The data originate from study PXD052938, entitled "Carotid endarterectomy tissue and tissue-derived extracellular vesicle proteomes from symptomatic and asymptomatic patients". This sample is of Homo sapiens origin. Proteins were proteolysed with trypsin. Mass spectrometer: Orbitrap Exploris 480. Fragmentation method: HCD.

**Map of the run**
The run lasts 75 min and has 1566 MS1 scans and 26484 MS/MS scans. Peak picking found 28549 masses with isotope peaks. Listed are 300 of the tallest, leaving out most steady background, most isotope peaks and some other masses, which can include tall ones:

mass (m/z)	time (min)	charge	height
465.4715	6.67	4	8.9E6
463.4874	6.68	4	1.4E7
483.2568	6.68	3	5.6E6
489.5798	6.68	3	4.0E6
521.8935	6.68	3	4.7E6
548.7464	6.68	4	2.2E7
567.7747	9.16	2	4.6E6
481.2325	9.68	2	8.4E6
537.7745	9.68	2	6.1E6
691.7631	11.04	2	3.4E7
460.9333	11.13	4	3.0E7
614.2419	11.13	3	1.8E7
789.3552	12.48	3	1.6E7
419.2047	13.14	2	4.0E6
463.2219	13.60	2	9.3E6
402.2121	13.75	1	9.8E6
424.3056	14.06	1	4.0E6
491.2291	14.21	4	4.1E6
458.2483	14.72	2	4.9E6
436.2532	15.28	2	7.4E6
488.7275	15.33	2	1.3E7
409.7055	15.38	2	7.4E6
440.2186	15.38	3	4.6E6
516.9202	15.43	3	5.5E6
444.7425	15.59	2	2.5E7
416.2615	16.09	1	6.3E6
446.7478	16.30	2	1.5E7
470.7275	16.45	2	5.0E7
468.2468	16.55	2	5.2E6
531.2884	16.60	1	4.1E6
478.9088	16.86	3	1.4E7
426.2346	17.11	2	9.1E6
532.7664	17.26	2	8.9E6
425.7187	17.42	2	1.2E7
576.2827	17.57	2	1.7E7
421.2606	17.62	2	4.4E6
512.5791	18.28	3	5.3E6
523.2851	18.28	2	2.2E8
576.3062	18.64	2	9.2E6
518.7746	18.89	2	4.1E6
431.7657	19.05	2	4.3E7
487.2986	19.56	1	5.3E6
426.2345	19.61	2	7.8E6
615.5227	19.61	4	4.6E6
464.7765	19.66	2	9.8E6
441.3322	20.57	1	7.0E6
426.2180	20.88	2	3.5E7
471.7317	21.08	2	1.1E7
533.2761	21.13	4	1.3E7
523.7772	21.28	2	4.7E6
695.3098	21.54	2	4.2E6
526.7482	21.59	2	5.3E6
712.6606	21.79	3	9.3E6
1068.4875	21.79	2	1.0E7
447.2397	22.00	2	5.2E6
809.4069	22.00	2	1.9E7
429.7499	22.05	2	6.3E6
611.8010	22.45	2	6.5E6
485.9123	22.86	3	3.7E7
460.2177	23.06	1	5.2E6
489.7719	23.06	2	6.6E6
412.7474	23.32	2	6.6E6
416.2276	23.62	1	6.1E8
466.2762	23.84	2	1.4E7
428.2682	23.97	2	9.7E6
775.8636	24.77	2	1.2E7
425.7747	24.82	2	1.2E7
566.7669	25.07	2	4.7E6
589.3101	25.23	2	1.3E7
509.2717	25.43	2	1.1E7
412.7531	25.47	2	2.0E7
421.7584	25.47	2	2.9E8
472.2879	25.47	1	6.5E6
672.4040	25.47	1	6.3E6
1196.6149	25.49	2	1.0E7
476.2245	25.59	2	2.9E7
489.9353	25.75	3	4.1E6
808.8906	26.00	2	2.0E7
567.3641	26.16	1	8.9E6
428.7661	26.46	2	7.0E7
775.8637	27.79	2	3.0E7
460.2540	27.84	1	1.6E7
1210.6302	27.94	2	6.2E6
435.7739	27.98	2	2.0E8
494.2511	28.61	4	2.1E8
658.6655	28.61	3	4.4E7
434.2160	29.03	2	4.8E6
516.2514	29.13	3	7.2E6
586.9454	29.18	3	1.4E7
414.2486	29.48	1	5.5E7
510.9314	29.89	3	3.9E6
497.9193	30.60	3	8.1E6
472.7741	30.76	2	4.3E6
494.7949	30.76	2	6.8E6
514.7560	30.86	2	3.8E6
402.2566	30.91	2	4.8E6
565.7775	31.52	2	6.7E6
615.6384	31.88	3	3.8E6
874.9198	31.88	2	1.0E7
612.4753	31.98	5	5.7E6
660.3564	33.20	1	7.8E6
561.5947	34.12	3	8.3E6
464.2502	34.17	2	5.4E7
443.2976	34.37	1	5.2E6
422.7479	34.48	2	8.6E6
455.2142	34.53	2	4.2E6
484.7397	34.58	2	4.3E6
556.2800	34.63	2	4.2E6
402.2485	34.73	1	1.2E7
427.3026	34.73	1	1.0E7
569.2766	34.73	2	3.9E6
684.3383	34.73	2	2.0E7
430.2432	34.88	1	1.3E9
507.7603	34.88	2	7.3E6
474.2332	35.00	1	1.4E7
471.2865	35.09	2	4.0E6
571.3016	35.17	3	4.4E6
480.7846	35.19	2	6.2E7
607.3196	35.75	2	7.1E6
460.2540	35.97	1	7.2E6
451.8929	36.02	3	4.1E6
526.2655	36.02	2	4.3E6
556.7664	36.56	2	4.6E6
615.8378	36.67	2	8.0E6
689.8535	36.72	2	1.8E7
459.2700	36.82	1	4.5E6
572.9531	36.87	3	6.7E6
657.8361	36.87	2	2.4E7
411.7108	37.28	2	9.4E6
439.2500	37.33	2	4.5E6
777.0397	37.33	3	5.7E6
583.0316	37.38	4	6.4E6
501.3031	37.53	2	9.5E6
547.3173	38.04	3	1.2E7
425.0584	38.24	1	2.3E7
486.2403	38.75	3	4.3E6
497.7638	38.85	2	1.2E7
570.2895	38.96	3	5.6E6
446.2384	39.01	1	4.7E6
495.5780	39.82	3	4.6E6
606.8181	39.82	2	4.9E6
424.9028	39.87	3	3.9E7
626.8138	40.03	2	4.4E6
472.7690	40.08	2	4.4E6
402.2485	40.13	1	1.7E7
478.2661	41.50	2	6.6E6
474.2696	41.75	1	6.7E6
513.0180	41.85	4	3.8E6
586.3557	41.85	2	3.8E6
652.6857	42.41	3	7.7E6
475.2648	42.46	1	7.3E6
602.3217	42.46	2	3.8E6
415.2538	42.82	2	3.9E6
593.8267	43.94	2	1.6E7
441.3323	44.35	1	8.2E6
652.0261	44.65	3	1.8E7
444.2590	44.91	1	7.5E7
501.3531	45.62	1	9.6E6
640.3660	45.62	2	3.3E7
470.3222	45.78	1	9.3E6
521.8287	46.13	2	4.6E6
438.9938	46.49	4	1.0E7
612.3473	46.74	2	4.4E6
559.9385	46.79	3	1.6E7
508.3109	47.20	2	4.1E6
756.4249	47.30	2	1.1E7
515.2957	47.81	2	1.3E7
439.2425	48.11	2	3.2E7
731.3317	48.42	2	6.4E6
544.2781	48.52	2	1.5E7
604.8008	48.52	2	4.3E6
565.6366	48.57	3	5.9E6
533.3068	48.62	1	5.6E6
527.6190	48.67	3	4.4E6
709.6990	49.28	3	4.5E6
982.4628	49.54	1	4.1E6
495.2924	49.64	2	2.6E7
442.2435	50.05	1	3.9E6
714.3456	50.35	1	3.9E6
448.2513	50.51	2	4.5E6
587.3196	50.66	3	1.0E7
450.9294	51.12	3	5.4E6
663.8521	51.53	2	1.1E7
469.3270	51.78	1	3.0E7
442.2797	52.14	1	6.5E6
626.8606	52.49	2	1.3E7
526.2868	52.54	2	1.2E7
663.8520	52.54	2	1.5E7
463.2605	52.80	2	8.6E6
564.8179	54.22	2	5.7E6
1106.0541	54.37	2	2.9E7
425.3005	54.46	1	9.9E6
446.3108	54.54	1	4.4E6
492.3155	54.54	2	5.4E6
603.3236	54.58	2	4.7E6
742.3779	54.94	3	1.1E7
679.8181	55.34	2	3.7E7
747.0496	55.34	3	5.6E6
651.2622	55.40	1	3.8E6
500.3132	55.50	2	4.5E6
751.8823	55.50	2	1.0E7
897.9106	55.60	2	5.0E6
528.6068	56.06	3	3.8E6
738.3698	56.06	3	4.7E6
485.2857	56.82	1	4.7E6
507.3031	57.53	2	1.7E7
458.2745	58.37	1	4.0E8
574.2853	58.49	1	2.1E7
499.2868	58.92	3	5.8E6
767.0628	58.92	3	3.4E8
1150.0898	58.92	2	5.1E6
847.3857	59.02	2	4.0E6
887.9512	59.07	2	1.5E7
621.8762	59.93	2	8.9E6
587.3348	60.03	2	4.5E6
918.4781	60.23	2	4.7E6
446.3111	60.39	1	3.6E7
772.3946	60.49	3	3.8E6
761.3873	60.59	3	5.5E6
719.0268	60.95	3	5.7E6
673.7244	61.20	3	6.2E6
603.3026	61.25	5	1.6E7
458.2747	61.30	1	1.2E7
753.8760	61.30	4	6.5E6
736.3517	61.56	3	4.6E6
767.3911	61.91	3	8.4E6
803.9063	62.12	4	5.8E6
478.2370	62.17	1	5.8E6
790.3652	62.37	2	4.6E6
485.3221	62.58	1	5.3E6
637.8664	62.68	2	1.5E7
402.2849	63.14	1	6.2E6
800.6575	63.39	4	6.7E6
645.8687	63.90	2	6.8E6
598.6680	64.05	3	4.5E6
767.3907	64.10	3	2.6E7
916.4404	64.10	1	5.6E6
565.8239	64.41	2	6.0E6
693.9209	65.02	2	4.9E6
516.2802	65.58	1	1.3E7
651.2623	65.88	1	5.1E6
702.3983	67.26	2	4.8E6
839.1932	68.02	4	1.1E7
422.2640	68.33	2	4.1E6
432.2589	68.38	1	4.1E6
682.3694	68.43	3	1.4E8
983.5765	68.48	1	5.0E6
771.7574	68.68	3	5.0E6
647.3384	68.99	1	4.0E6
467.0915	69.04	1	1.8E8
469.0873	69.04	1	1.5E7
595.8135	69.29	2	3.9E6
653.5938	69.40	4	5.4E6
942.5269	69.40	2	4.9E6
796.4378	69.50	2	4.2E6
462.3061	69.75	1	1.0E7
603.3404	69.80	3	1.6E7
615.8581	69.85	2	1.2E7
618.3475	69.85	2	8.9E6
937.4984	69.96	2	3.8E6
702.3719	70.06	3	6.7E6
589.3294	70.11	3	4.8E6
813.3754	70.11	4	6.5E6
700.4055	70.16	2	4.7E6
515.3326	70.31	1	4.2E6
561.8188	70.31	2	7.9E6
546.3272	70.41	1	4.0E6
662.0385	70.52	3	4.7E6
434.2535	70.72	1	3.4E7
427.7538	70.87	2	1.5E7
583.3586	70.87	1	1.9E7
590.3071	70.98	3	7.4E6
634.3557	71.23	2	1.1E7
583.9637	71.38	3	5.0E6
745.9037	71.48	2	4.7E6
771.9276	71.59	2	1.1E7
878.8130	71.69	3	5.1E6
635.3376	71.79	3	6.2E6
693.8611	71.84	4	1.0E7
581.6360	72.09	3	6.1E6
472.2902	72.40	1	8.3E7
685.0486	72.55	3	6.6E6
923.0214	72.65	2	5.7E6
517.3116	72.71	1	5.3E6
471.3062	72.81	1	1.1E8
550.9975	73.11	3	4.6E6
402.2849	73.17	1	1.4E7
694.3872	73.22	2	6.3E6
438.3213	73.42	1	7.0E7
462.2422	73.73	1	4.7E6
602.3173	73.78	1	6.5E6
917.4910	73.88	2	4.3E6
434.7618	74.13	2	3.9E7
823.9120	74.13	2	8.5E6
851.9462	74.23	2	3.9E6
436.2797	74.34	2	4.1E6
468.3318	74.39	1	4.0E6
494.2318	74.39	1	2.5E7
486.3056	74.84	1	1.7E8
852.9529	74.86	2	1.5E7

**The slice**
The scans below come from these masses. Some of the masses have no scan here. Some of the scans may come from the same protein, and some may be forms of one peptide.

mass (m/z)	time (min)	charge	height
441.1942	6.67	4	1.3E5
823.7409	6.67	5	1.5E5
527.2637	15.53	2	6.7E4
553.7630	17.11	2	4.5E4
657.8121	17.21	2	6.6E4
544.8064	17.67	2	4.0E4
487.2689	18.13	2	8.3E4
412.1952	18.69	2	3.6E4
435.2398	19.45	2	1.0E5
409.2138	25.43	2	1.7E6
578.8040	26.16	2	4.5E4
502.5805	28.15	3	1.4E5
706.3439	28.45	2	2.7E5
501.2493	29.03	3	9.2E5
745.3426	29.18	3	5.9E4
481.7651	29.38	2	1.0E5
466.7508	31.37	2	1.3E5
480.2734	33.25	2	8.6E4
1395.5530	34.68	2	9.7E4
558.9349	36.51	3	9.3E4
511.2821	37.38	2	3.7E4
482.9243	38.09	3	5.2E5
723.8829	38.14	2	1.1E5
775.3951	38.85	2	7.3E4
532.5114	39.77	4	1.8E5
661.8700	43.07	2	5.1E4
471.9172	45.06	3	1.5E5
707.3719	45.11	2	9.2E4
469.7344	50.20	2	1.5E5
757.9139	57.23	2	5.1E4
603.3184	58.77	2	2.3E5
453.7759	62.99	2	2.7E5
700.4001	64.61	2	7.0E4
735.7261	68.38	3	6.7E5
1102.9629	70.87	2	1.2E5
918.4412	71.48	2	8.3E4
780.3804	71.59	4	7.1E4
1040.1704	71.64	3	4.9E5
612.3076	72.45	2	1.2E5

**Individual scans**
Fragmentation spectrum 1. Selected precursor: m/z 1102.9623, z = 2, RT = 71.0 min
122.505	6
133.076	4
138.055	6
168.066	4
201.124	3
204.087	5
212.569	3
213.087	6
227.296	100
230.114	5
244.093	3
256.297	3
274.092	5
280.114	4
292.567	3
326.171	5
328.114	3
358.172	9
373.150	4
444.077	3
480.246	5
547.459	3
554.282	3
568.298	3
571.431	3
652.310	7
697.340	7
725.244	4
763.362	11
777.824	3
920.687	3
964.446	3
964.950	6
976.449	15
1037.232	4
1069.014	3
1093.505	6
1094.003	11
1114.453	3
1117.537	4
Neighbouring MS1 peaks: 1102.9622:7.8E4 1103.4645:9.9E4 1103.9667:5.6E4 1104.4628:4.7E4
What each peak is: {"y3": 280.11, "y9": 976.45, "b2": 230.11, "b3": 358.17, "b5": 652.31, "b9": 1114.45, "b2-NH3": 213.09}
Best candidate: TQQFFDEM(ox)ADPDLLEESSS
Posterior probability: 0.90
From: V-type proton ATPase 116 kDa subunit a 1 (ATP6V0A1, Q93050)

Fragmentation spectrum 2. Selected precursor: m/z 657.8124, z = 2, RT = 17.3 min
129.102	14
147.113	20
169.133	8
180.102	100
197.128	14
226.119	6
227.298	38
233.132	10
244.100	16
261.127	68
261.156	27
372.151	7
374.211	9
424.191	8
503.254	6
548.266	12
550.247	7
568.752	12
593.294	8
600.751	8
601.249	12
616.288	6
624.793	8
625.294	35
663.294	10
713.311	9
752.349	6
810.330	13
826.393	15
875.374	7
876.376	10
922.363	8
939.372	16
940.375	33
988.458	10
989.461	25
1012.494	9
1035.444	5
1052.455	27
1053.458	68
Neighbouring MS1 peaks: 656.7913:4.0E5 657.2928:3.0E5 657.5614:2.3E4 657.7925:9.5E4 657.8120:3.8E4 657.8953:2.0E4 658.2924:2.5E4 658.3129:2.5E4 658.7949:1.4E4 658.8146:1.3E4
What each peak is: {"y1": 147.11, "y2": 261.16, "y5": 550.25, "y6": 713.31, "y7": 826.39, "y9": 1012.49, "y1-H2O": 129.10, "b4-H2O": 372.15}
Best candidate: SSQSVLYSSN(deam)NK
Posterior probability: 0.85
From: Immunoglobulin kappa variable 4-1 (IGKV4-1, P06312)

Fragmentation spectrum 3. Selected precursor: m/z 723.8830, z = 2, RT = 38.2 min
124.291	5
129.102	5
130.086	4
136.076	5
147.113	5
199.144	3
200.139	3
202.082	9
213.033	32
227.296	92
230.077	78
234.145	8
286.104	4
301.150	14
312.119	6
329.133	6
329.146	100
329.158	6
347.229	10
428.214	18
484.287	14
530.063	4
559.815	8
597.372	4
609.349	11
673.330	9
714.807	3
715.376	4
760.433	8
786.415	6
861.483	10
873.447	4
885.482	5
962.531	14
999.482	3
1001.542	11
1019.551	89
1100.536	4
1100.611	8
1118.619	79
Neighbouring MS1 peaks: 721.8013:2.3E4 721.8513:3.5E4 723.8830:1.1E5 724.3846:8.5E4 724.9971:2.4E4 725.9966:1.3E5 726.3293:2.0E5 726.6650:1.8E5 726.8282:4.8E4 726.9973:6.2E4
What each peak is: {"y1": 147.11, "y2": 234.15, "y3": 347.23, "y4": 484.29, "y5": 597.37, "y6": 760.43, "y7": 861.48, "y8": 962.53, "y9": 1019.55, "y10": 1118.62, "y10(2+)": 559.82, "y11(2+)": 609.35, "b2": 230.08, "b3": 329.15, "b4": 428.21, "b10": 1100.54, "y1-H2O": 129.10, "y1-NH3": 130.09, "y9-H2O": 1001.54, "y10-H2O": 1100.61, "b3-NH3": 312.12, "a2": 202.08, "a3": 301.15, "precursor-NH3(2+)": 715.38, "int. VV": 199.14, "imm Y": 136.08}
Best candidate: NDVVGTTYLHLSK
Posterior probability: 0.99
From: Myoferlin (MYOF, Q9NZM1)

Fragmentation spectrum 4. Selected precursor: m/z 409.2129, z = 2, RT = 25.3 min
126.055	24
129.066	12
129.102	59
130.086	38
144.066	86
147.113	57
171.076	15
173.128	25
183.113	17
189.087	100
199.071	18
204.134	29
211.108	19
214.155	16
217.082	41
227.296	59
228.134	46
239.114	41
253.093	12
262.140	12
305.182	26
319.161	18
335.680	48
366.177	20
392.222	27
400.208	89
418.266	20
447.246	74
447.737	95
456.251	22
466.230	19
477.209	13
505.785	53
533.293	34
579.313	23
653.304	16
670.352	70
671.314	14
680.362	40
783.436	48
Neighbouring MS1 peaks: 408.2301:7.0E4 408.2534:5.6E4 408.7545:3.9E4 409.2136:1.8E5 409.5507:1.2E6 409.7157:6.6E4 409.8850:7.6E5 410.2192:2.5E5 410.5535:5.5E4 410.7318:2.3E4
What each peak is: {"y1": 147.11, "y2": 262.14, "y3": 319.16, "y4": 466.23, "y5": 579.31, "y6": 680.36, "b2": 239.11, "b6": 671.31, "y1-H2O": 129.10, "y1-NH3": 130.09, "b6-H2O": 653.30, "precursor-H2O(2+)": 400.21}
Best candidate: HTLFGDK
Posterior probability: 0.99
From: Albumin (ALB, P02768)

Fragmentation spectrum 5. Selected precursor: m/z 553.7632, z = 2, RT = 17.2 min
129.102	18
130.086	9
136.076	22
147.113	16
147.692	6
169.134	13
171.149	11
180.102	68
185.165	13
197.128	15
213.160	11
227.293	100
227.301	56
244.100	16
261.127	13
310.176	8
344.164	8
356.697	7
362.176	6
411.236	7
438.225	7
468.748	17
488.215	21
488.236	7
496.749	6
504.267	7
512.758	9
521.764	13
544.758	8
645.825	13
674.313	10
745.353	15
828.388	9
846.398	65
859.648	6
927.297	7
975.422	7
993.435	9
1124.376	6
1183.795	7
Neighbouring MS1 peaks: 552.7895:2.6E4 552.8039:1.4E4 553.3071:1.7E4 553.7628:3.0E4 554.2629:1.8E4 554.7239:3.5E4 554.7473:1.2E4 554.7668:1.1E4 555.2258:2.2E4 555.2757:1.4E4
What each peak is: {"y1": 147.11, "y2": 310.18, "y5": 674.31, "y6": 745.35, "y7": 846.40, "y8": 993.44, "b2": 261.13, "b3": 362.18, "y1-H2O": 129.10, "y1-NH3": 130.09, "y7-H2O": 828.39, "y8-H2O": 975.42, "y8-H2O(2+)": 488.22, "b2-CH4SO": 197.13, "b3-H2O": 344.16, "precursor-CH4SO(2+)": 521.76, "precursor-H2O(2+)": 544.76, "imm Y": 136.08}
Best candidate: LM(ox)TAYNSYK
Posterior probability: 0.99
From: Protein sel-1 homolog 1 (SEL1L, Q9UBV2)

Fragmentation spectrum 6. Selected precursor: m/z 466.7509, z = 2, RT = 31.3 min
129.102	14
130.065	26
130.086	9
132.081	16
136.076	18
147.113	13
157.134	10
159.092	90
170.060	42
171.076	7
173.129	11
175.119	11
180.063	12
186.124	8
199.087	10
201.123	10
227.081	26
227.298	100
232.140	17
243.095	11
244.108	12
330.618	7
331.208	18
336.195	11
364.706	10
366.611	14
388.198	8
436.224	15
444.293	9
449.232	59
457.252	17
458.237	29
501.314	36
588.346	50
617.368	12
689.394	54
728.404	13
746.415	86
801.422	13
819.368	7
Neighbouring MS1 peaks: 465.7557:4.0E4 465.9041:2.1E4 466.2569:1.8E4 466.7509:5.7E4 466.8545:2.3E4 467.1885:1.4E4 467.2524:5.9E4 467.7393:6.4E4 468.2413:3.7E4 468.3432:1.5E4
What each peak is: {"y1": 175.12, "y2": 232.14, "y3": 331.21, "y4": 444.29, "y5": 501.31, "y6": 588.35, "y7": 689.39, "y8": 746.42, "b2": 244.11, "y7-H2O(2+)": 336.20, "y8-H2O": 728.40, "y8-H2O(2+)": 364.71, "precursor-NH3(2+)": 458.24, "imm W": 159.09}
Best candidate: WGTSGLVGR
Posterior probability: 0.99
From: Myoferlin (MYOF, Q9NZM1)

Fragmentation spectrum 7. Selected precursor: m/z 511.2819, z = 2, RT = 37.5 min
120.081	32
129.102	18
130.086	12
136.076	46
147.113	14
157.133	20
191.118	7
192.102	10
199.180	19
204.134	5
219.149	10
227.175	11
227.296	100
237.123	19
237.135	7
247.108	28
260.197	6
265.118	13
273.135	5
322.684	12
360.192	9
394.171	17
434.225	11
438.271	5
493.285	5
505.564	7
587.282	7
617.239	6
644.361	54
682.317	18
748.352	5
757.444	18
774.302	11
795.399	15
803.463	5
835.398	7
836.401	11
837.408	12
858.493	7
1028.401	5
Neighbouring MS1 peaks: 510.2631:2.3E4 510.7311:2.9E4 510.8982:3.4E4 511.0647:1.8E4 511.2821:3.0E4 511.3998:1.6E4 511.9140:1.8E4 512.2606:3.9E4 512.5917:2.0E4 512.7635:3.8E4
What each peak is: {"y1": 147.11, "y2": 204.13, "y4": 434.23, "y6": 644.36, "y6(2+)": 322.68, "y7": 757.44, "y8": 858.49, "b2": 265.12, "y1-H2O": 129.10, "y1-NH3": 130.09, "b2-H2O": 247.11, "b3-H2O": 360.19, "a2": 237.12, "imm Y": 136.08}
Best candidate: YTLPLTEGK
Posterior probability: 0.99
From: Myoferlin (MYOF, Q9NZM1)

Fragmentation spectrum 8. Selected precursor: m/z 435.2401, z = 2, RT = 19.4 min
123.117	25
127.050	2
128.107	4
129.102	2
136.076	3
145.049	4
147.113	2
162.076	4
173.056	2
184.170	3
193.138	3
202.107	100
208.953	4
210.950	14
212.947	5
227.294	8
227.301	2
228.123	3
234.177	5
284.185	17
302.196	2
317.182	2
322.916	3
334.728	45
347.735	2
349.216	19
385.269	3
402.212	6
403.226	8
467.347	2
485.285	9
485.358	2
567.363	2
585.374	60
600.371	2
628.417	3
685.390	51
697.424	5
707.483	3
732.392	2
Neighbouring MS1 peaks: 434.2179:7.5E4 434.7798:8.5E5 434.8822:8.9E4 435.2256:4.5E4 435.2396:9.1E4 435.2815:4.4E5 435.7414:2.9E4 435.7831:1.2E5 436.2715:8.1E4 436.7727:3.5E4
What each peak is: {"y1": 147.11, "y3": 317.18, "y6": 600.37, "y7": 697.42, "y7(2+)": 349.22, "b2": 173.06, "y1-H2O": 129.10}
Best candidate: GDPGLIGP(ox)K
Posterior probability: 0.35
From: Adiponectin (ADIPOQ, Q15848), if the peptide is right

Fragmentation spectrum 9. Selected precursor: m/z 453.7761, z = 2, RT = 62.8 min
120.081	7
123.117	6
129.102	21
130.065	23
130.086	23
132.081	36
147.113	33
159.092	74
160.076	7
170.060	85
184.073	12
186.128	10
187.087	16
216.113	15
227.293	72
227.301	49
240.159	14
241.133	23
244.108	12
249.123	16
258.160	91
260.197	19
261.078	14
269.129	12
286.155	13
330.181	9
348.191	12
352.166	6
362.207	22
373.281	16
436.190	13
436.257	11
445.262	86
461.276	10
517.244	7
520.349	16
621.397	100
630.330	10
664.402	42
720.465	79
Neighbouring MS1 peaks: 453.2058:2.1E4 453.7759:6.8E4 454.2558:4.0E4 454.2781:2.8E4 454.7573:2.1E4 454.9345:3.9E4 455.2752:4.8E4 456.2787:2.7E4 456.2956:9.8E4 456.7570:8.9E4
What each peak is: {"y1": 147.11, "y2": 260.20, "y3": 373.28, "y4": 520.35, "y5": 621.40, "y6": 720.47, "b2": 286.16, "y1-H2O": 129.10, "y1-NH3": 130.09, "a2": 258.16, "precursor-NH3(2+)": 445.26, "int. TF": 249.12, "int. VTF-H2O": 330.18, "int. VTF": 348.19, "int. TFL": 362.21, "int. VTFL": 461.28, "imm F": 120.08, "imm W": 159.09}
Best candidate: WVTFLLK
Posterior probability: 0.99
From: Myoferlin (MYOF, Q9NZM1)

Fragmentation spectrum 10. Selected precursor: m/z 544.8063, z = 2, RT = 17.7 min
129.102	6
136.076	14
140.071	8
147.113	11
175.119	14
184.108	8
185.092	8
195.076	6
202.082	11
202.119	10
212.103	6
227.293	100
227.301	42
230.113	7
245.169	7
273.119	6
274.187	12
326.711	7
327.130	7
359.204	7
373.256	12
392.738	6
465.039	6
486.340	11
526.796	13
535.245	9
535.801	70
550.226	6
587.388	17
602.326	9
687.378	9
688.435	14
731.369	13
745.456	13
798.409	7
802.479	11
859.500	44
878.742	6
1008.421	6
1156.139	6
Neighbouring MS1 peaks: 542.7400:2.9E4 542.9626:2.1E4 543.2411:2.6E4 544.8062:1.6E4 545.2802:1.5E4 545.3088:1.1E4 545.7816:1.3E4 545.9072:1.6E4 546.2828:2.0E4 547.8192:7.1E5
What each peak is: {"y1": 175.12, "y2": 274.19, "y3": 373.26, "y4": 486.34, "y5": 587.39, "y6": 688.44, "y7": 745.46, "y8": 802.48, "y9": 859.50, "b2": 230.11, "y8-H2O(2+)": 392.74, "b2-H2O": 212.10, "b4-NH3": 327.13, "a2": 202.12, "precursor-H2O(2+)": 535.80, "int. TGGG": 273.12}
Best candidate: QTGGGTTLVVR
Posterior probability: 0.99
From: Immunoglobulin superfamily member 6 (IGSF6, O95976)

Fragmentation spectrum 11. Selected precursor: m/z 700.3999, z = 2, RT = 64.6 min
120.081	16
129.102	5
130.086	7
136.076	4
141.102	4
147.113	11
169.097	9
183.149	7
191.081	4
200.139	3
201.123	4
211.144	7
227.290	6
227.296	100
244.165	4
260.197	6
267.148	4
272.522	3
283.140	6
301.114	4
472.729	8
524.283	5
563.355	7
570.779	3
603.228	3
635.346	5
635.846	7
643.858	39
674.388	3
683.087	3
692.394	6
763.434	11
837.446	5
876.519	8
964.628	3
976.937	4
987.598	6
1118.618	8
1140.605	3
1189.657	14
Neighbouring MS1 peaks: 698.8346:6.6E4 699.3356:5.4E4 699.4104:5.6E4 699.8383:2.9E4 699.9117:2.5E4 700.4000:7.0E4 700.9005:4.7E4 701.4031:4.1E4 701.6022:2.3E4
What each peak is: {"y1": 147.11, "y2": 260.20, "y4": 563.36, "y5": 692.39, "y6": 763.43, "y7": 876.52, "y9": 1118.62, "y10": 1189.66, "y11(2+)": 643.86, "b2": 211.14, "b5": 524.28, "b8": 837.45, "b10": 1140.61, "y1-H2O": 129.10, "y1-NH3": 130.09, "y5-H2O": 674.39, "y11-NH3(2+)": 635.35, "a2": 183.15, "int. PA-CO": 141.10, "int. PA": 169.10, "int. PAN": 283.14, "y11-NH3(2+) M+1": 635.85}
Best candidate: IPANQLAELW(kyn)LK
Posterior probability: 0.90
From: Myoferlin (MYOF, Q9NZM1)

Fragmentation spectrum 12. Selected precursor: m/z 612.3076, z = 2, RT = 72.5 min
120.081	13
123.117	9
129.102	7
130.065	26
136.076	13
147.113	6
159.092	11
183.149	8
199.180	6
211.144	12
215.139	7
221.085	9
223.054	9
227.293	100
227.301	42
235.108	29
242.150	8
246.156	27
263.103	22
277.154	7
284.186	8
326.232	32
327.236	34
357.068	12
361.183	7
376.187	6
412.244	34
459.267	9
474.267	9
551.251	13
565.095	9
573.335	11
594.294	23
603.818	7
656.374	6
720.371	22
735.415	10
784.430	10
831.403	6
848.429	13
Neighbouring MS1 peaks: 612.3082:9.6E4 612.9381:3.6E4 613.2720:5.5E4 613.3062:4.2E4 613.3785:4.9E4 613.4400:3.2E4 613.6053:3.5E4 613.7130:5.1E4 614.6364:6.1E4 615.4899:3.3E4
What each peak is: {"y2": 246.16, "y3": 361.18, "y4": 474.27, "y5": 573.34, "y6": 720.37, "y7": 848.43, "b2": 263.10, "b3": 376.19, "y6-CH4SO": 656.37, "y7-CH4SO": 784.43, "y7-NH3": 831.40, "a2": 235.11, "imm F": 120.08}
Best candidate: DFLQM(ox)VLDAR
Posterior probability: 0.99
From: Thromboxane-A synthase (TBXAS1, P24557)

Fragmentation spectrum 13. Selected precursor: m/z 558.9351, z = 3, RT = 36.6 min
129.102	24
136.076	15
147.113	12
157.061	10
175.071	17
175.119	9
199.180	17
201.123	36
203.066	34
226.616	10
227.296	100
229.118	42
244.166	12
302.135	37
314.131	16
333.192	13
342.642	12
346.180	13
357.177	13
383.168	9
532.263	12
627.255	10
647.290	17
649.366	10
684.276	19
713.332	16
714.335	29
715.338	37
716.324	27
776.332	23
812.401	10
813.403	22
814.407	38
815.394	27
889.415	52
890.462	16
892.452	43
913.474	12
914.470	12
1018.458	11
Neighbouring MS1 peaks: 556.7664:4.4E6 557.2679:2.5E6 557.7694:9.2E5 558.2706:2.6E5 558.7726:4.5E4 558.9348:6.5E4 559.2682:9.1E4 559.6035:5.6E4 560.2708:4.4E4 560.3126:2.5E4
What each peak is: {"y1": 175.12, "y5": 649.37, "y7": 892.45, "b4": 383.17, "b6": 627.26, "b6(2+)": 314.13, "b7": 684.28, "b7(2+)": 342.64}
Best candidate: HSASPM(ox)GVQDFDIVR
Posterior probability: 0.90
From: Thromboxane-A synthase (TBXAS1, P24557)

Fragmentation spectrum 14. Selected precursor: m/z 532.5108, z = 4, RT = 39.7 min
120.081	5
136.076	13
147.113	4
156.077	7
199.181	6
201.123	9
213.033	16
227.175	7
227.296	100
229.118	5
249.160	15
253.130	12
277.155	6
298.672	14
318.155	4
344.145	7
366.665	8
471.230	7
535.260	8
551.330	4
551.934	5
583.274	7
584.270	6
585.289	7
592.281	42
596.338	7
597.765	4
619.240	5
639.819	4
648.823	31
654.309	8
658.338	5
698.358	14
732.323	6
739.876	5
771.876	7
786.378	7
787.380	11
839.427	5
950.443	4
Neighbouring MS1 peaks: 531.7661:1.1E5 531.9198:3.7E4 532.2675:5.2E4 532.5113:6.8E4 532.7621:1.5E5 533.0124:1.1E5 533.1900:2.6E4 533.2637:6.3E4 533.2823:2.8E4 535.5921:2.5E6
What each peak is: {"y4": 596.34, "y4(2+)": 298.67, "y7(2+)": 471.23, "y8(2+)": 535.26, "y9(2+)": 592.28, "y10(2+)": 648.82, "y11(2+)": 698.36, "y12(2+)": 771.88, "b2": 229.12, "b3": 344.15, "b5": 585.29, "b6": 732.32, "y9-H2O(2+)": 583.27, "y10-H2O(2+)": 639.82, "y12-CH4SO(2+)": 739.88, "a2": 201.12}
Best candidate: IDDLQM(ox)VLNQTEDHRQR
Posterior probability: 0.99
From: V-type proton ATPase 116 kDa subunit a 1 (ATP6V0A1, Q93050)

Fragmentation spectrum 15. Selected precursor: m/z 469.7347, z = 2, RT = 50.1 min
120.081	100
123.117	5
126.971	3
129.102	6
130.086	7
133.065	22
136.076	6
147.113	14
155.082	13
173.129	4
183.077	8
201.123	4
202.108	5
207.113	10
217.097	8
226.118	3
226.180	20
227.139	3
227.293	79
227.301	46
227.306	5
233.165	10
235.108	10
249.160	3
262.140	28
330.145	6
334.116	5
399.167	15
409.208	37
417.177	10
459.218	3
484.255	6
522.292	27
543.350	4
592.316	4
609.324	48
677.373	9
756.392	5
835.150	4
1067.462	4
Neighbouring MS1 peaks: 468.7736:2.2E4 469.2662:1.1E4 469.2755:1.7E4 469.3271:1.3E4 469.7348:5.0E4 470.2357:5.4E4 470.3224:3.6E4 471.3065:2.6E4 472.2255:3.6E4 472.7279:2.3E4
What each peak is: {"y1": 147.11, "y5": 609.32, "y6": 756.39, "b2": 183.08, "b3": 330.15, "y1-H2O": 129.10, "y1-NH3": 130.09, "a2": 155.08, "imm F": 120.08, "imm Y": 136.08}
Best candidate: (pyro)-QAFEYGIK
Posterior probability: 0.90
From: Proprotein convertase subtilisin/kexin type 6 (PCSK6, P29122)

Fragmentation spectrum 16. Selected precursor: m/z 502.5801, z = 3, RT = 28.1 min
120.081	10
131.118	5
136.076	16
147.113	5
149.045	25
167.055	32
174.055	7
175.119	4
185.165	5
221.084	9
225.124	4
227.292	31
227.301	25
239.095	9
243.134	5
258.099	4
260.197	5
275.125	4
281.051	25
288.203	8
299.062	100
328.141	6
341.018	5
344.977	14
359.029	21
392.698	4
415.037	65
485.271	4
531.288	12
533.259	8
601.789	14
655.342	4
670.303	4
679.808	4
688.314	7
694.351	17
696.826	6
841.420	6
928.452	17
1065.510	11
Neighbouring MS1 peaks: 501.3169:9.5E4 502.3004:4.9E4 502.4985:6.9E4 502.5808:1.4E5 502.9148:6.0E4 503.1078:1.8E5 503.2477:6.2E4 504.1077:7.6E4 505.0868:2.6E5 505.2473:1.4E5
What each peak is: {"y1": 175.12, "y2": 288.20, "y4": 531.29, "y5": 694.35, "y6": 841.42, "y7": 928.45, "y8": 1065.51, "y8(2+)": 533.26, "y9(2+)": 601.79, "y10(2+)": 696.83, "y10-NH3(2+)": 688.31, "imm F": 120.08, "imm Y": 136.08}
Best candidate: IW(kyn)HHSFYNELR
Posterior probability: 0.90
From: Actin, aortic smooth muscle (ACTA2, P62736) (or a close relative)

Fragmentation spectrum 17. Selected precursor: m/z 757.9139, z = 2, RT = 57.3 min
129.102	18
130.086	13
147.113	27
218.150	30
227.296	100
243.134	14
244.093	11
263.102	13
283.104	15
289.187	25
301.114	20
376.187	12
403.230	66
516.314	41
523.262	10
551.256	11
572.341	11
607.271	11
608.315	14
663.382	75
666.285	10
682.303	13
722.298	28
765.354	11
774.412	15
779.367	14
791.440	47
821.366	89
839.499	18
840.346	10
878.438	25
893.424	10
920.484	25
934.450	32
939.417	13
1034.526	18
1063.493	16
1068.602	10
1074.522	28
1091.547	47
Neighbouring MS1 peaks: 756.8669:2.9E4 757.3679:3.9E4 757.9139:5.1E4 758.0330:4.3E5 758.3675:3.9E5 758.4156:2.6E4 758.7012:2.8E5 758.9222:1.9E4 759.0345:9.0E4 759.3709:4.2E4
What each peak is: {"y1": 147.11, "y5": 572.34, "y8": 839.50, "y10": 1068.60, "b2": 263.10, "b3": 376.19, "y1-H2O": 129.10, "y1-NH3": 130.09}
Best candidate: DFIATQGPLPNTLK
Posterior probability: 0.90
From: Receptor-type tyrosine-protein phosphatase eta (PTPRJ, Q12913)

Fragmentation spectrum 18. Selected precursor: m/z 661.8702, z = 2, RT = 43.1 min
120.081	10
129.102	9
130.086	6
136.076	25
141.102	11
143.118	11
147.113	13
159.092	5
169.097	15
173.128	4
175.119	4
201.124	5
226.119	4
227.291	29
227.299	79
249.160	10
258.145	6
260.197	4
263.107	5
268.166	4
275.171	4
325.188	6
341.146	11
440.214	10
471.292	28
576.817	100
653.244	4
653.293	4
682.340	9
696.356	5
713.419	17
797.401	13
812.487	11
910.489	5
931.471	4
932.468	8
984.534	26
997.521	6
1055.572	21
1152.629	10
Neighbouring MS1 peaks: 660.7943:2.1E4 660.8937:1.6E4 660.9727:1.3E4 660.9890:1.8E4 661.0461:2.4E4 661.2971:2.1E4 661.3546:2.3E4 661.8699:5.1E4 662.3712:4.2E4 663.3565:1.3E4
What each peak is: {"y1": 147.11, "y2": 275.17, "y4": 471.29, "y6": 713.42, "y7": 812.49, "y9": 984.53, "y10": 1055.57, "y11": 1152.63, "y11(2+)": 576.82, "b3": 268.17, "y1-H2O": 129.10, "y1-NH3": 130.09, "y2-NH3": 258.15, "y8-NH3": 910.49, "a2": 143.12, "int. PA-CO": 141.10, "int. PA": 169.10, "int. PAG": 226.12, "int. PVQ": 325.19, "int. PAGD": 341.15, "int. PAGDV": 440.21}
Best candidate: GLPAGDVLEPVQK
Posterior probability: 0.99
From: Polypeptide N-acetylgalactosaminyltransferase 1 (GALNT1, Q10472)

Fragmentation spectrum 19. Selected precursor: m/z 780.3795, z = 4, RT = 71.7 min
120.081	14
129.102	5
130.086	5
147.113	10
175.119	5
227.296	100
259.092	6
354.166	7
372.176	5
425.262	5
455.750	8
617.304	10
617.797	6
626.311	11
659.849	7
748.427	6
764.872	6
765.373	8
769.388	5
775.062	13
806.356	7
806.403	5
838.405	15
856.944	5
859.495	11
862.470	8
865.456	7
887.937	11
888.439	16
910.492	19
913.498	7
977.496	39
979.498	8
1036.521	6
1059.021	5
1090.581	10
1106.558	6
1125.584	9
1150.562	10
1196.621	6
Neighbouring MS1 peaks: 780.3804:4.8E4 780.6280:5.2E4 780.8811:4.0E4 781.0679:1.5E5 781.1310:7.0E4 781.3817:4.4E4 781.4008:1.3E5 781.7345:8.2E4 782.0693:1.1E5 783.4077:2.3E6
What each peak is: {"y1": 175.12, "y3": 425.26, "y7": 910.49, "y7(2+)": 455.75, "y10": 1125.58, "y11": 1196.62, "y14(2+)": 764.87, "y15(2+)": 838.41, "y16(2+)": 887.94, "y19(2+)": 1059.02, "b2": 259.09, "b3": 372.18, "b7": 806.36, "y15-CH4SO(2+)": 806.40, "b3-H2O": 354.17, "imm F": 120.08, "y14(2+) M+1": 765.37, "y16(2+) M+1": 888.44}
Best candidate: EELATFDPVDNIVFNM(ox)AAGSAPM(ox)QLHLR
Posterior probability: 0.90
From: Apolipoprotein M (APOM, O95445)

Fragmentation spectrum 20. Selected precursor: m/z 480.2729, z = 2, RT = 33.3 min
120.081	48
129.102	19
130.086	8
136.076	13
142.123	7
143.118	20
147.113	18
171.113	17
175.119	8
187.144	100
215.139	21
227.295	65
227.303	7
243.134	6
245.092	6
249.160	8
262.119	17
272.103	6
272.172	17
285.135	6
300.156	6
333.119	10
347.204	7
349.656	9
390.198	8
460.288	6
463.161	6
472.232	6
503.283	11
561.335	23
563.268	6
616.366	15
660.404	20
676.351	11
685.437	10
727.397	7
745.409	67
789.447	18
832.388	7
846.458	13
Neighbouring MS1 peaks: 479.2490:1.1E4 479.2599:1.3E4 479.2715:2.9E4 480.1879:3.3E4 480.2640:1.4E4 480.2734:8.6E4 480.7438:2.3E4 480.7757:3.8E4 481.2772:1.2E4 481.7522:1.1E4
What each peak is: {"y1": 147.11, "y3": 390.20, "y4": 503.28, "y5": 616.37, "y6": 745.41, "b2": 215.14, "y1-H2O": 129.10, "y1-NH3": 130.09, "y6-H2O": 727.40, "a2": 187.14}
Best candidate: TLEILNEK
Posterior probability: 0.99
From: Myoferlin (MYOF, Q9NZM1)

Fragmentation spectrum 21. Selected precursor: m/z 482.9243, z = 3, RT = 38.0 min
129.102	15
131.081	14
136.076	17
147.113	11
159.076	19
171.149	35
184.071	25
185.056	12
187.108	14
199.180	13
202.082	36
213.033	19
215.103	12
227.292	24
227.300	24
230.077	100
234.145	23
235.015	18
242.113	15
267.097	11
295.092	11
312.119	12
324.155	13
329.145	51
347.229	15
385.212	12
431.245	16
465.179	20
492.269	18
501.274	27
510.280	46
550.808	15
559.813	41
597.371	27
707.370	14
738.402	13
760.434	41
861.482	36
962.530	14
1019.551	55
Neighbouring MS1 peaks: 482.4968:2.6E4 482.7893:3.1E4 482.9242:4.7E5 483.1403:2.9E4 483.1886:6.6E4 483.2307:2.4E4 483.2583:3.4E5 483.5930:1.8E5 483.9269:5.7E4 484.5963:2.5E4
Same neutral mass as scan 3, in a different charge state and at about the same time. The peaks in common include that scan's y2, y3, y5, y6, y7, y8, y9 and y10(2+).
What each peak is: {"y1": 147.11, "y2": 234.15, "y3": 347.23, "y5": 597.37, "y6": 760.43, "y7": 861.48, "y7(2+)": 431.25, "y8": 962.53, "y9": 1019.55, "y9(2+)": 510.28, "y10(2+)": 559.81, "b2": 230.08, "b3": 329.15, "y1-H2O": 129.10, "y9-H2O(2+)": 501.27, "y10-H2O(2+)": 550.81, "b3-NH3": 312.12, "a2": 202.08, "int. GT-CO": 131.08, "int. GT": 159.08, "int. DV-CO": 187.11, "int. DV": 215.10, "imm Y": 136.08}
Best candidate: NDVVGTTYLHLSK
Posterior probability: 0.99
From: Myoferlin (MYOF, Q9NZM1)

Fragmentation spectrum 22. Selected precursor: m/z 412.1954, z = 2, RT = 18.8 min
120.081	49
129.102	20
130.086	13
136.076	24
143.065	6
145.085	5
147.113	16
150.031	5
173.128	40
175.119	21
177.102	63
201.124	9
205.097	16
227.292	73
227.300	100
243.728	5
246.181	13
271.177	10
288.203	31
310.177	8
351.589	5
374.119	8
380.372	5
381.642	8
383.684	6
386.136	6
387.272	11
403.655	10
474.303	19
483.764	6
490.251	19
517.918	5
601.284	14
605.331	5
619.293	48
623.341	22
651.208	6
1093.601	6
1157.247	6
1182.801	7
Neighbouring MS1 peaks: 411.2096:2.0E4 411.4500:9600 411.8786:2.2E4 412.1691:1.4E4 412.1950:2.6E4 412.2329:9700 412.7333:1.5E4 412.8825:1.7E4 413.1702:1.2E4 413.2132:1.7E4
What each peak is: {"y1": 147.11, "y2": 246.18, "y4": 490.25, "y5": 619.29, "y6(2+)": 383.68, "b2": 205.10, "y1-H2O": 129.10, "y1-NH3": 130.09, "y5-H2O": 601.28, "a2": 177.10, "int. EDE": 374.12, "imm F": 120.08}
Best candidate: GFEDEVK
Posterior probability: 0.99
From: eIF5-mimic protein 2 (BZW1, Q7L1Q6)

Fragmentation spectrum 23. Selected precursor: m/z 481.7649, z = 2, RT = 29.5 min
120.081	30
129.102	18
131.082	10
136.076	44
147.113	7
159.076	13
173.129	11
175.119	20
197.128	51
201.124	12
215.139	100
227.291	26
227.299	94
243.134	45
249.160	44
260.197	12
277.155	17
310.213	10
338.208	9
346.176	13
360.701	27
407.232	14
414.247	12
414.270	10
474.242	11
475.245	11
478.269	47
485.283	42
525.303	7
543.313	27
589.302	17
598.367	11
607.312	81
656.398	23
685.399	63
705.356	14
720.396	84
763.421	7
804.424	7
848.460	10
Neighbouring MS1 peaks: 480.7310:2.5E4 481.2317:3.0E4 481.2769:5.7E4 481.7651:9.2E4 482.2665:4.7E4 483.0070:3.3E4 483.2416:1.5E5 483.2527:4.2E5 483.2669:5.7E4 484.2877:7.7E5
What each peak is: {"y1": 147.11, "y2": 260.20, "y3": 407.23, "y4": 478.27, "y5": 607.31, "y6": 720.40, "y6(2+)": 360.70, "b2": 243.13, "y1-H2O": 129.10, "y4-CH4SO": 414.27, "y5-CH4SO": 543.31, "y5-H2O": 589.30, "y6-CH4SO": 656.40, "b3-H2O": 338.21, "a2": 215.14}
Best candidate: EIIEAM(ox)LK
Posterior probability: 0.99
From: Lysosome membrane protein 2 (SCARB2, Q14108)
Probably mixed in: LYSIAAPAR, 2+, precursor 481.28. Ions: y1 175.12, b2 277.16, y4 414.25, y5 485.28, y6 598.37, y7 685.40, y8 848.46

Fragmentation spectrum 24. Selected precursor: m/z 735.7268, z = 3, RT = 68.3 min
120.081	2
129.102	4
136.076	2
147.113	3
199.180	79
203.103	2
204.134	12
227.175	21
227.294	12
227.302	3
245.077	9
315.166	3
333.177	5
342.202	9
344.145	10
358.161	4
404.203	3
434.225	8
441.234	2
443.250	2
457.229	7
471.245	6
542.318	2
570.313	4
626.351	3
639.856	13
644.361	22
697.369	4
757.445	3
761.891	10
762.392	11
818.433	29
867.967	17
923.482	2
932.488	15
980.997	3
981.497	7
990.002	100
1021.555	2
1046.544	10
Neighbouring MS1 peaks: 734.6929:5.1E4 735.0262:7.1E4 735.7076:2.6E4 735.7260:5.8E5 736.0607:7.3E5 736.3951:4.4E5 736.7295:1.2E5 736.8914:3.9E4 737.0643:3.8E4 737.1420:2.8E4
Compared with scan 7, the neutral mass is about 1183.61 Da heavier. Shared peaks include that scan's y1, y2, y4, y6 and y7.
What each peak is: {"y1": 147.11, "y2": 204.13, "y3": 333.18, "y4": 434.23, "y6": 644.36, "y7": 757.45, "y9": 1021.56, "y11(2+)": 639.86, "y12(2+)": 697.37, "y13(2+)": 761.89, "y14(2+)": 818.43, "y15(2+)": 867.97, "y16(2+)": 932.49, "y17(2+)": 990.00, "y18(2+)": 1046.54, "b2": 227.18, "b3": 342.20, "b4": 471.25, "b5": 570.31, "y1-H2O": 129.10, "y3-H2O": 315.17, "y6-H2O": 626.35, "y16-H2O(2+)": 923.48, "y17-H2O(2+)": 981.00, "y17-NH3(2+)": 981.50, "a2": 199.18, "a4": 443.25, "a5": 542.32, "int. DE": 245.08, "int. DEV": 344.15, "int. IDE": 358.16, "int. PLTE": 441.23, "int. IDEV": 457.23, "imm Y": 136.08, "y13(2+) M+1": 762.39}
Best candidate: LIDEVIEDTRYTLPLTEGK
Posterior probability: 0.99
From: Myoferlin (MYOF, Q9NZM1)

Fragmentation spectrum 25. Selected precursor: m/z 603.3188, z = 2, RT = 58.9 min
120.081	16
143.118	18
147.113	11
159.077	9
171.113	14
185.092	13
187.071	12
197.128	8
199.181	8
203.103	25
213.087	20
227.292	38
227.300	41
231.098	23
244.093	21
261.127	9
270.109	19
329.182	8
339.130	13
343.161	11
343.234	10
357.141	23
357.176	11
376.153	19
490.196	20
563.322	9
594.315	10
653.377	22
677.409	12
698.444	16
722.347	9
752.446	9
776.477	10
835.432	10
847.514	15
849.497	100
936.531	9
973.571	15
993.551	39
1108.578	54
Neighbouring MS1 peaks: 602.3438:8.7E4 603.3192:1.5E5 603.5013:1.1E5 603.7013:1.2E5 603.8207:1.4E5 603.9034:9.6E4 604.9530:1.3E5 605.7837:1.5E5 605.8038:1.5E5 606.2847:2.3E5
What each peak is: {"y5": 653.38, "y6": 752.45, "y7": 849.50, "y8": 936.53, "y9": 993.55, "y10": 1108.58, "b2": 213.09, "b3": 270.11, "b4": 357.14, "b4-H2O": 339.13, "a2": 185.09, "precursor-H2O(2+)": 594.32, "int. PV": 197.13, "imm F": 120.08}
Best candidate: PDGSPVFIAFR
Posterior probability: 0.99
From: CD166 antigen (ALCAM, Q13740)

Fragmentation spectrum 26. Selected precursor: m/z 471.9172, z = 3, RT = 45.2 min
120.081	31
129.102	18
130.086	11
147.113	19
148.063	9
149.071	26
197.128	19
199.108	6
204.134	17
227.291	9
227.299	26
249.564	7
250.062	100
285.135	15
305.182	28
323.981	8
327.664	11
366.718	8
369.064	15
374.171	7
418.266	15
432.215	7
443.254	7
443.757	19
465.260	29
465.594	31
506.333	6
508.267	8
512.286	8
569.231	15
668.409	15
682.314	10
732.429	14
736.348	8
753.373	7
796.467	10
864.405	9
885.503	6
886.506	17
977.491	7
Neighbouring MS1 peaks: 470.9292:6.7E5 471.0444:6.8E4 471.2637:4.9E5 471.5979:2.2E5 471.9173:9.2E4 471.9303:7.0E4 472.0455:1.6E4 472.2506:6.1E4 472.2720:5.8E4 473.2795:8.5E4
What each peak is: {"y1": 147.11, "y4": 506.33, "y6": 732.43, "y6(2+)": 366.72, "b5": 569.23, "b6": 682.31, "y1-H2O": 129.10, "y1-NH3": 130.09, "imm F": 120.08}
Best candidate: DTTHNLPEFIVK
Posterior probability: 0.90
From: Plexin-B2 (PLXNB2, O15031)

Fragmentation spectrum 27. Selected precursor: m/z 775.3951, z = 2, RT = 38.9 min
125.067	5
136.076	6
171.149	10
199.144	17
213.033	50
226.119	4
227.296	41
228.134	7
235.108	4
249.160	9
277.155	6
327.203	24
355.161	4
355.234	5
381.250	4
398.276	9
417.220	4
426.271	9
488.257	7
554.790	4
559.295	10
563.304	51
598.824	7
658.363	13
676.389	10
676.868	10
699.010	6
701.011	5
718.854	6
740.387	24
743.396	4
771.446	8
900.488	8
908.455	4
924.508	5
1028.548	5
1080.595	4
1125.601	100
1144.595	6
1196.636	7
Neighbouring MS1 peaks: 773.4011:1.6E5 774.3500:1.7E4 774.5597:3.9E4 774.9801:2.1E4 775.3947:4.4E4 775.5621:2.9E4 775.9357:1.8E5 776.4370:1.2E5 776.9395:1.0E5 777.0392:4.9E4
What each peak is: {"y6": 740.39, "y8": 924.51, "y10": 1144.60, "y12(2+)": 718.85, "b2": 277.16, "y6-CH4SO": 676.39, "y10-CH4SO": 1080.60, "a2": 249.16, "precursor-CH4SO(2+)": 743.40, "imm Y": 136.08}
Best candidate: IYEGYALPHAIM(ox)R
Posterior probability: 0.65
Could also be: IYEGYALP(ox)HAIMR (0.10)
From: Actin, aortic smooth muscle (ACTA2, P62736) (or a close relative), if the peptide is right

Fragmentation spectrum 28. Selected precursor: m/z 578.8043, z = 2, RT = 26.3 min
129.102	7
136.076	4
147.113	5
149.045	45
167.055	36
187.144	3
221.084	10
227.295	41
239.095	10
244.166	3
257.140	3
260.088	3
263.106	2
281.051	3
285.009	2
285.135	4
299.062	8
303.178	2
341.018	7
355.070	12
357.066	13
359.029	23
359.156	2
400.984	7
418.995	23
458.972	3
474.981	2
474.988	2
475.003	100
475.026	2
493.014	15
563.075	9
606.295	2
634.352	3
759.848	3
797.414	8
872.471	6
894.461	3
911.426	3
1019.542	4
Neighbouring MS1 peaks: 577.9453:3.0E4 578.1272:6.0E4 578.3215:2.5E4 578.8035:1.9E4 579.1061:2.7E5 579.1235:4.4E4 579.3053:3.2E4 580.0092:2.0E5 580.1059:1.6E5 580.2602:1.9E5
What each peak is: {"y1": 147.11, "y8": 872.47, "y9": 1019.54, "b2": 285.14, "b8": 911.43, "y1-H2O": 129.10, "a2": 257.14}
Best candidate: HFSPEEIAVK
Posterior probability: 0.90
From: Heat shock protein beta-6 (HSPB6, O14558)

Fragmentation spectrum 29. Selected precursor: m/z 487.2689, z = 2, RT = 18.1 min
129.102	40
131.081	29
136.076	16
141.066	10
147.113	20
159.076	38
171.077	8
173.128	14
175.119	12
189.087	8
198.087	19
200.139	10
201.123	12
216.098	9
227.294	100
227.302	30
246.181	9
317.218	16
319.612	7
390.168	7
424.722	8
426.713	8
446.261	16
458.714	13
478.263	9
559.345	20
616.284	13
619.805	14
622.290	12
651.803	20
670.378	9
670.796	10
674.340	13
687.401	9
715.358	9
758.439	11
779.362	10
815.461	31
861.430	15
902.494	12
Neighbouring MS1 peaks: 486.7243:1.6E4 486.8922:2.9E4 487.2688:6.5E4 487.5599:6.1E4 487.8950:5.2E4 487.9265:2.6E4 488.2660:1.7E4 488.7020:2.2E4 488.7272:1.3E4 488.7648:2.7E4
What each peak is: {"y2": 246.18, "y3": 317.22, "y4": 446.26, "y5": 559.35, "y6": 687.40, "y7": 758.44, "y8": 815.46, "y9": 902.49, "b2": 159.08, "b3": 216.10, "y6-NH3": 670.38, "b2-H2O": 141.07, "b3-H2O": 198.09, "a2": 131.08, "precursor-H2O(2+)": 478.26}
Best candidate: ASGAQLEAKV
Posterior probability: 0.99
From: Voltage-gated monoatomic cation channel TMEM109 (TMEM109, Q9BVC6)

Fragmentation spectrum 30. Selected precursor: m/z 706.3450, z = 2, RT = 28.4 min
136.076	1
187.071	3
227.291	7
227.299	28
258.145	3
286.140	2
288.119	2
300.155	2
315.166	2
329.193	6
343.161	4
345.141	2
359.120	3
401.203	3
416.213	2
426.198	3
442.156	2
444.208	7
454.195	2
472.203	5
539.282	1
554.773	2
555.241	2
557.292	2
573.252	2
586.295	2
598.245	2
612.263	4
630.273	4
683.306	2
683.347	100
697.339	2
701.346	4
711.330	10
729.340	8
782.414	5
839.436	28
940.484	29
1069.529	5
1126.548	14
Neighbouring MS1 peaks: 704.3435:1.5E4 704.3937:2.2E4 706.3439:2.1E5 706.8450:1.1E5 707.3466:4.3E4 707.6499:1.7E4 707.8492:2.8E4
What each peak is: {"y3": 329.19, "y6": 586.30, "y7": 683.35, "y8": 782.41, "y9": 839.44, "y10": 940.48, "y11": 1069.53, "y12": 1126.55, "b3": 286.14, "b4": 343.16, "b5": 472.20, "b6": 573.25, "b7": 630.27, "b8": 729.34, "y12-H2O(2+)": 554.77, "b5-H2O": 454.20, "b6-H2O": 555.24, "b7-H2O": 612.26, "b8-H2O": 711.33, "a3": 258.15, "a4": 315.17, "a5": 444.21, "a8": 701.35, "precursor-H2O(2+)": 697.34, "int. GE": 187.07, "int. GET": 288.12, "int. IGE": 300.16, "int. GETG": 345.14, "int. IGET": 401.20}
Best candidate: GDIGETGVPGAEGPR
Posterior probability: 0.99
From: Adiponectin (ADIPOQ, Q15848)

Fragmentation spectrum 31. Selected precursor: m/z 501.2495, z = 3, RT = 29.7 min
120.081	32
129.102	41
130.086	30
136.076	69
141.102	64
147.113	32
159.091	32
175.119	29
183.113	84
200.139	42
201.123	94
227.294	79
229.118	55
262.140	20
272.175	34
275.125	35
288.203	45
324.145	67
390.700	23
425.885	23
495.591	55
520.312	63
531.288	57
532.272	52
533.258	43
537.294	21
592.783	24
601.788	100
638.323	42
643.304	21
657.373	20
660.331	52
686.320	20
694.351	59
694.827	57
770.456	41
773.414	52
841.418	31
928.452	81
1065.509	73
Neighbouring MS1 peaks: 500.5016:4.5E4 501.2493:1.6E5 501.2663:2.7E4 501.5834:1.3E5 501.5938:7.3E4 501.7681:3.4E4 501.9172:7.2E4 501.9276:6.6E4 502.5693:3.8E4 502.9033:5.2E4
Relative to scan 16, this peptide measures about 3.99 Da lighter. The peaks in common include that scan's y2, y4, y5, y6, y7, y8, y8(2+) and y9(2+). Shifted by that mass, divided by the ion's charge: that scan's y10(2+) to 694.83.
What each peak is: {"y1": 175.12, "y2": 288.20, "y4": 531.29, "y5": 694.35, "y6": 841.42, "y7": 928.45, "y8": 1065.51, "y8(2+)": 533.26, "y9(2+)": 601.79, "y10(2+)": 694.83, "y9-H2O(2+)": 592.78, "y10-NH3(2+)": 686.32, "b5-H2O": 643.30, "a2": 272.18, "int. HH": 275.13, "int. WH": 324.15, "imm F": 120.08, "imm Y": 136.08, "imm W": 159.09}
Best candidate: IWHHSFYNELR
Posterior probability: 0.99
From: Actin, aortic smooth muscle (ACTA2, P62736) (or a close relative)

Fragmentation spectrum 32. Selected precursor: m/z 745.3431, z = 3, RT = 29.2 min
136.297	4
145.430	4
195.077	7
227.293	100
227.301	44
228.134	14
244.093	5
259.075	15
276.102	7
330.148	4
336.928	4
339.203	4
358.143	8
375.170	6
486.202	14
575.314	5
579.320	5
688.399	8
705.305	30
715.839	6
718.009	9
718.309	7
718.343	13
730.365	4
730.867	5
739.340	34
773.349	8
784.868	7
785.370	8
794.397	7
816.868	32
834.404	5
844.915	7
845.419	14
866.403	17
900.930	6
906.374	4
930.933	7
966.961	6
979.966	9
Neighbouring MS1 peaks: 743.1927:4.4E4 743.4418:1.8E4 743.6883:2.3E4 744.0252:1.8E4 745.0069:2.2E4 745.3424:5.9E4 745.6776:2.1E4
What each peak is: {"y5": 575.31, "y6": 688.40, "y12(2+)": 715.84, "y13(2+)": 773.35, "y14(2+)": 816.87, "y15(2+)": 866.40, "y17(2+)": 979.97, "b2": 276.10, "b3": 375.17, "y14-CH4SO(2+)": 784.87, "y15-CH4SO(2+)": 834.40, "b2-NH3": 259.08, "b3-NH3": 358.14, "b4-NH3": 486.20, "precursor-H2O(3+)": 739.34, "y14-CH4SO(2+) M+1": 785.37}
Best candidate: QM(ox)VQVSDQDM(ox)NTHLAEISR
Posterior probability: 0.90
From: Plexin-B2 (PLXNB2, O15031)

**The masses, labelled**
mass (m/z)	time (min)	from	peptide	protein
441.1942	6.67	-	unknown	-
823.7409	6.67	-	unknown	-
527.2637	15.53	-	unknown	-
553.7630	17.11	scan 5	LM(ox)TAYNSYK	SEL1L
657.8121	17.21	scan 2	SSQSVLYSSN(deam)NK	IGKV4-1
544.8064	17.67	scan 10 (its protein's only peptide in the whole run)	QTGGGTTLVVR	IGSF6 (rests on one peptide)
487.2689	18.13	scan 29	ASGAQLEAKV	TMEM109
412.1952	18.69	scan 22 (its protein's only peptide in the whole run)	GFEDEVK	BZW1 (rests on one peptide)
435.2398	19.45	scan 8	GDPGLIGP(ox)K (only a guess)	ADIPOQ, if the peptide is right
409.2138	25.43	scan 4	HTLFGDK	ALB
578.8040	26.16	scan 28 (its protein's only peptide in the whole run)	HFSPEEIAVK	HSPB6 (rests on one peptide)
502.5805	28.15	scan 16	IW(kyn)HHSFYNELR	ACTA2 (or a close relative)
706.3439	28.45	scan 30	GDIGETGVPGAEGPR	ADIPOQ
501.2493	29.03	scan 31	IWHHSFYNELR	ACTA2 (or a close relative)
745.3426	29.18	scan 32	QM(ox)VQVSDQDM(ox)NTHLAEISR	PLXNB2
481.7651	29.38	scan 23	EIIEAM(ox)LK	SCARB2
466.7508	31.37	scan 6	WGTSGLVGR	MYOF
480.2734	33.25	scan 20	TLEILNEK	MYOF
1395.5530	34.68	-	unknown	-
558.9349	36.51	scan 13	HSASPM(ox)GVQDFDIVR	TBXAS1
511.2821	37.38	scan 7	YTLPLTEGK	MYOF
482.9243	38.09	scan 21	NDVVGTTYLHLSK	MYOF
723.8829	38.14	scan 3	NDVVGTTYLHLSK	MYOF
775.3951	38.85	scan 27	IYEGYALPHAIM(ox)R (uncertain)	ACTA2 (or a close relative), if the peptide is right
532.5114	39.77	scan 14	IDDLQM(ox)VLNQTEDHRQR	ATP6V0A1
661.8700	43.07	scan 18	GLPAGDVLEPVQK	GALNT1
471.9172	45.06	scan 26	DTTHNLPEFIVK	PLXNB2
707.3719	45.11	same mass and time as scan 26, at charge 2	DTTHNLPEFIVK	PLXNB2
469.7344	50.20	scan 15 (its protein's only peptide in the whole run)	(pyro)-QAFEYGIK	PCSK6 (rests on one peptide)
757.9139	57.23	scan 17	DFIATQGPLPNTLK	PTPRJ
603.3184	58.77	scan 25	PDGSPVFIAFR	ALCAM
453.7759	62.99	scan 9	WVTFLLK	MYOF
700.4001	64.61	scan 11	IPANQLAELW(kyn)LK	MYOF
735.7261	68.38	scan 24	LIDEVIEDTRYTLPLTEGK	MYOF
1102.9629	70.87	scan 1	TQQFFDEM(ox)ADPDLLEESSS	ATP6V0A1
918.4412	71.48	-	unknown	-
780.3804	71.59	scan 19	EELATFDPVDNIVFNM(ox)AAGSAPM(ox)QLHLR	APOM
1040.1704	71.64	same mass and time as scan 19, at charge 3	EELATFDPVDNIVFNM(ox)AAGSAPM(ox)QLHLR	APOM
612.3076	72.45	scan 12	DFLQM(ox)VLDAR	TBXAS1

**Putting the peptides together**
- Scans 1 and 14: 2 peptides of V-type proton ATPase 116 kDa subunit a 1 (ATP6V0A1, Q93050). These scans cover residues 135-153 and 265-281 of its 837 residues.
- Scans 3, 6, 7, 9, 11, 20, 21 and 24: 7 peptides of Myoferlin (MYOF, Q9NZM1). These scans cover residues 357-363, 451-463, 682-712, 874-882 and 1969-1976 of its 2061 residues.
- Scans 12 and 13: 2 peptides of Thromboxane-A synthase (TBXAS1, P24557). These scans cover residues 277-301 of its 533 residues.
- Scans 26 and 32: 2 peptides of Plexin-B2 (PLXNB2, O15031). These scans cover residues 1165-1176 and 1761-1779 of its 1838 residues.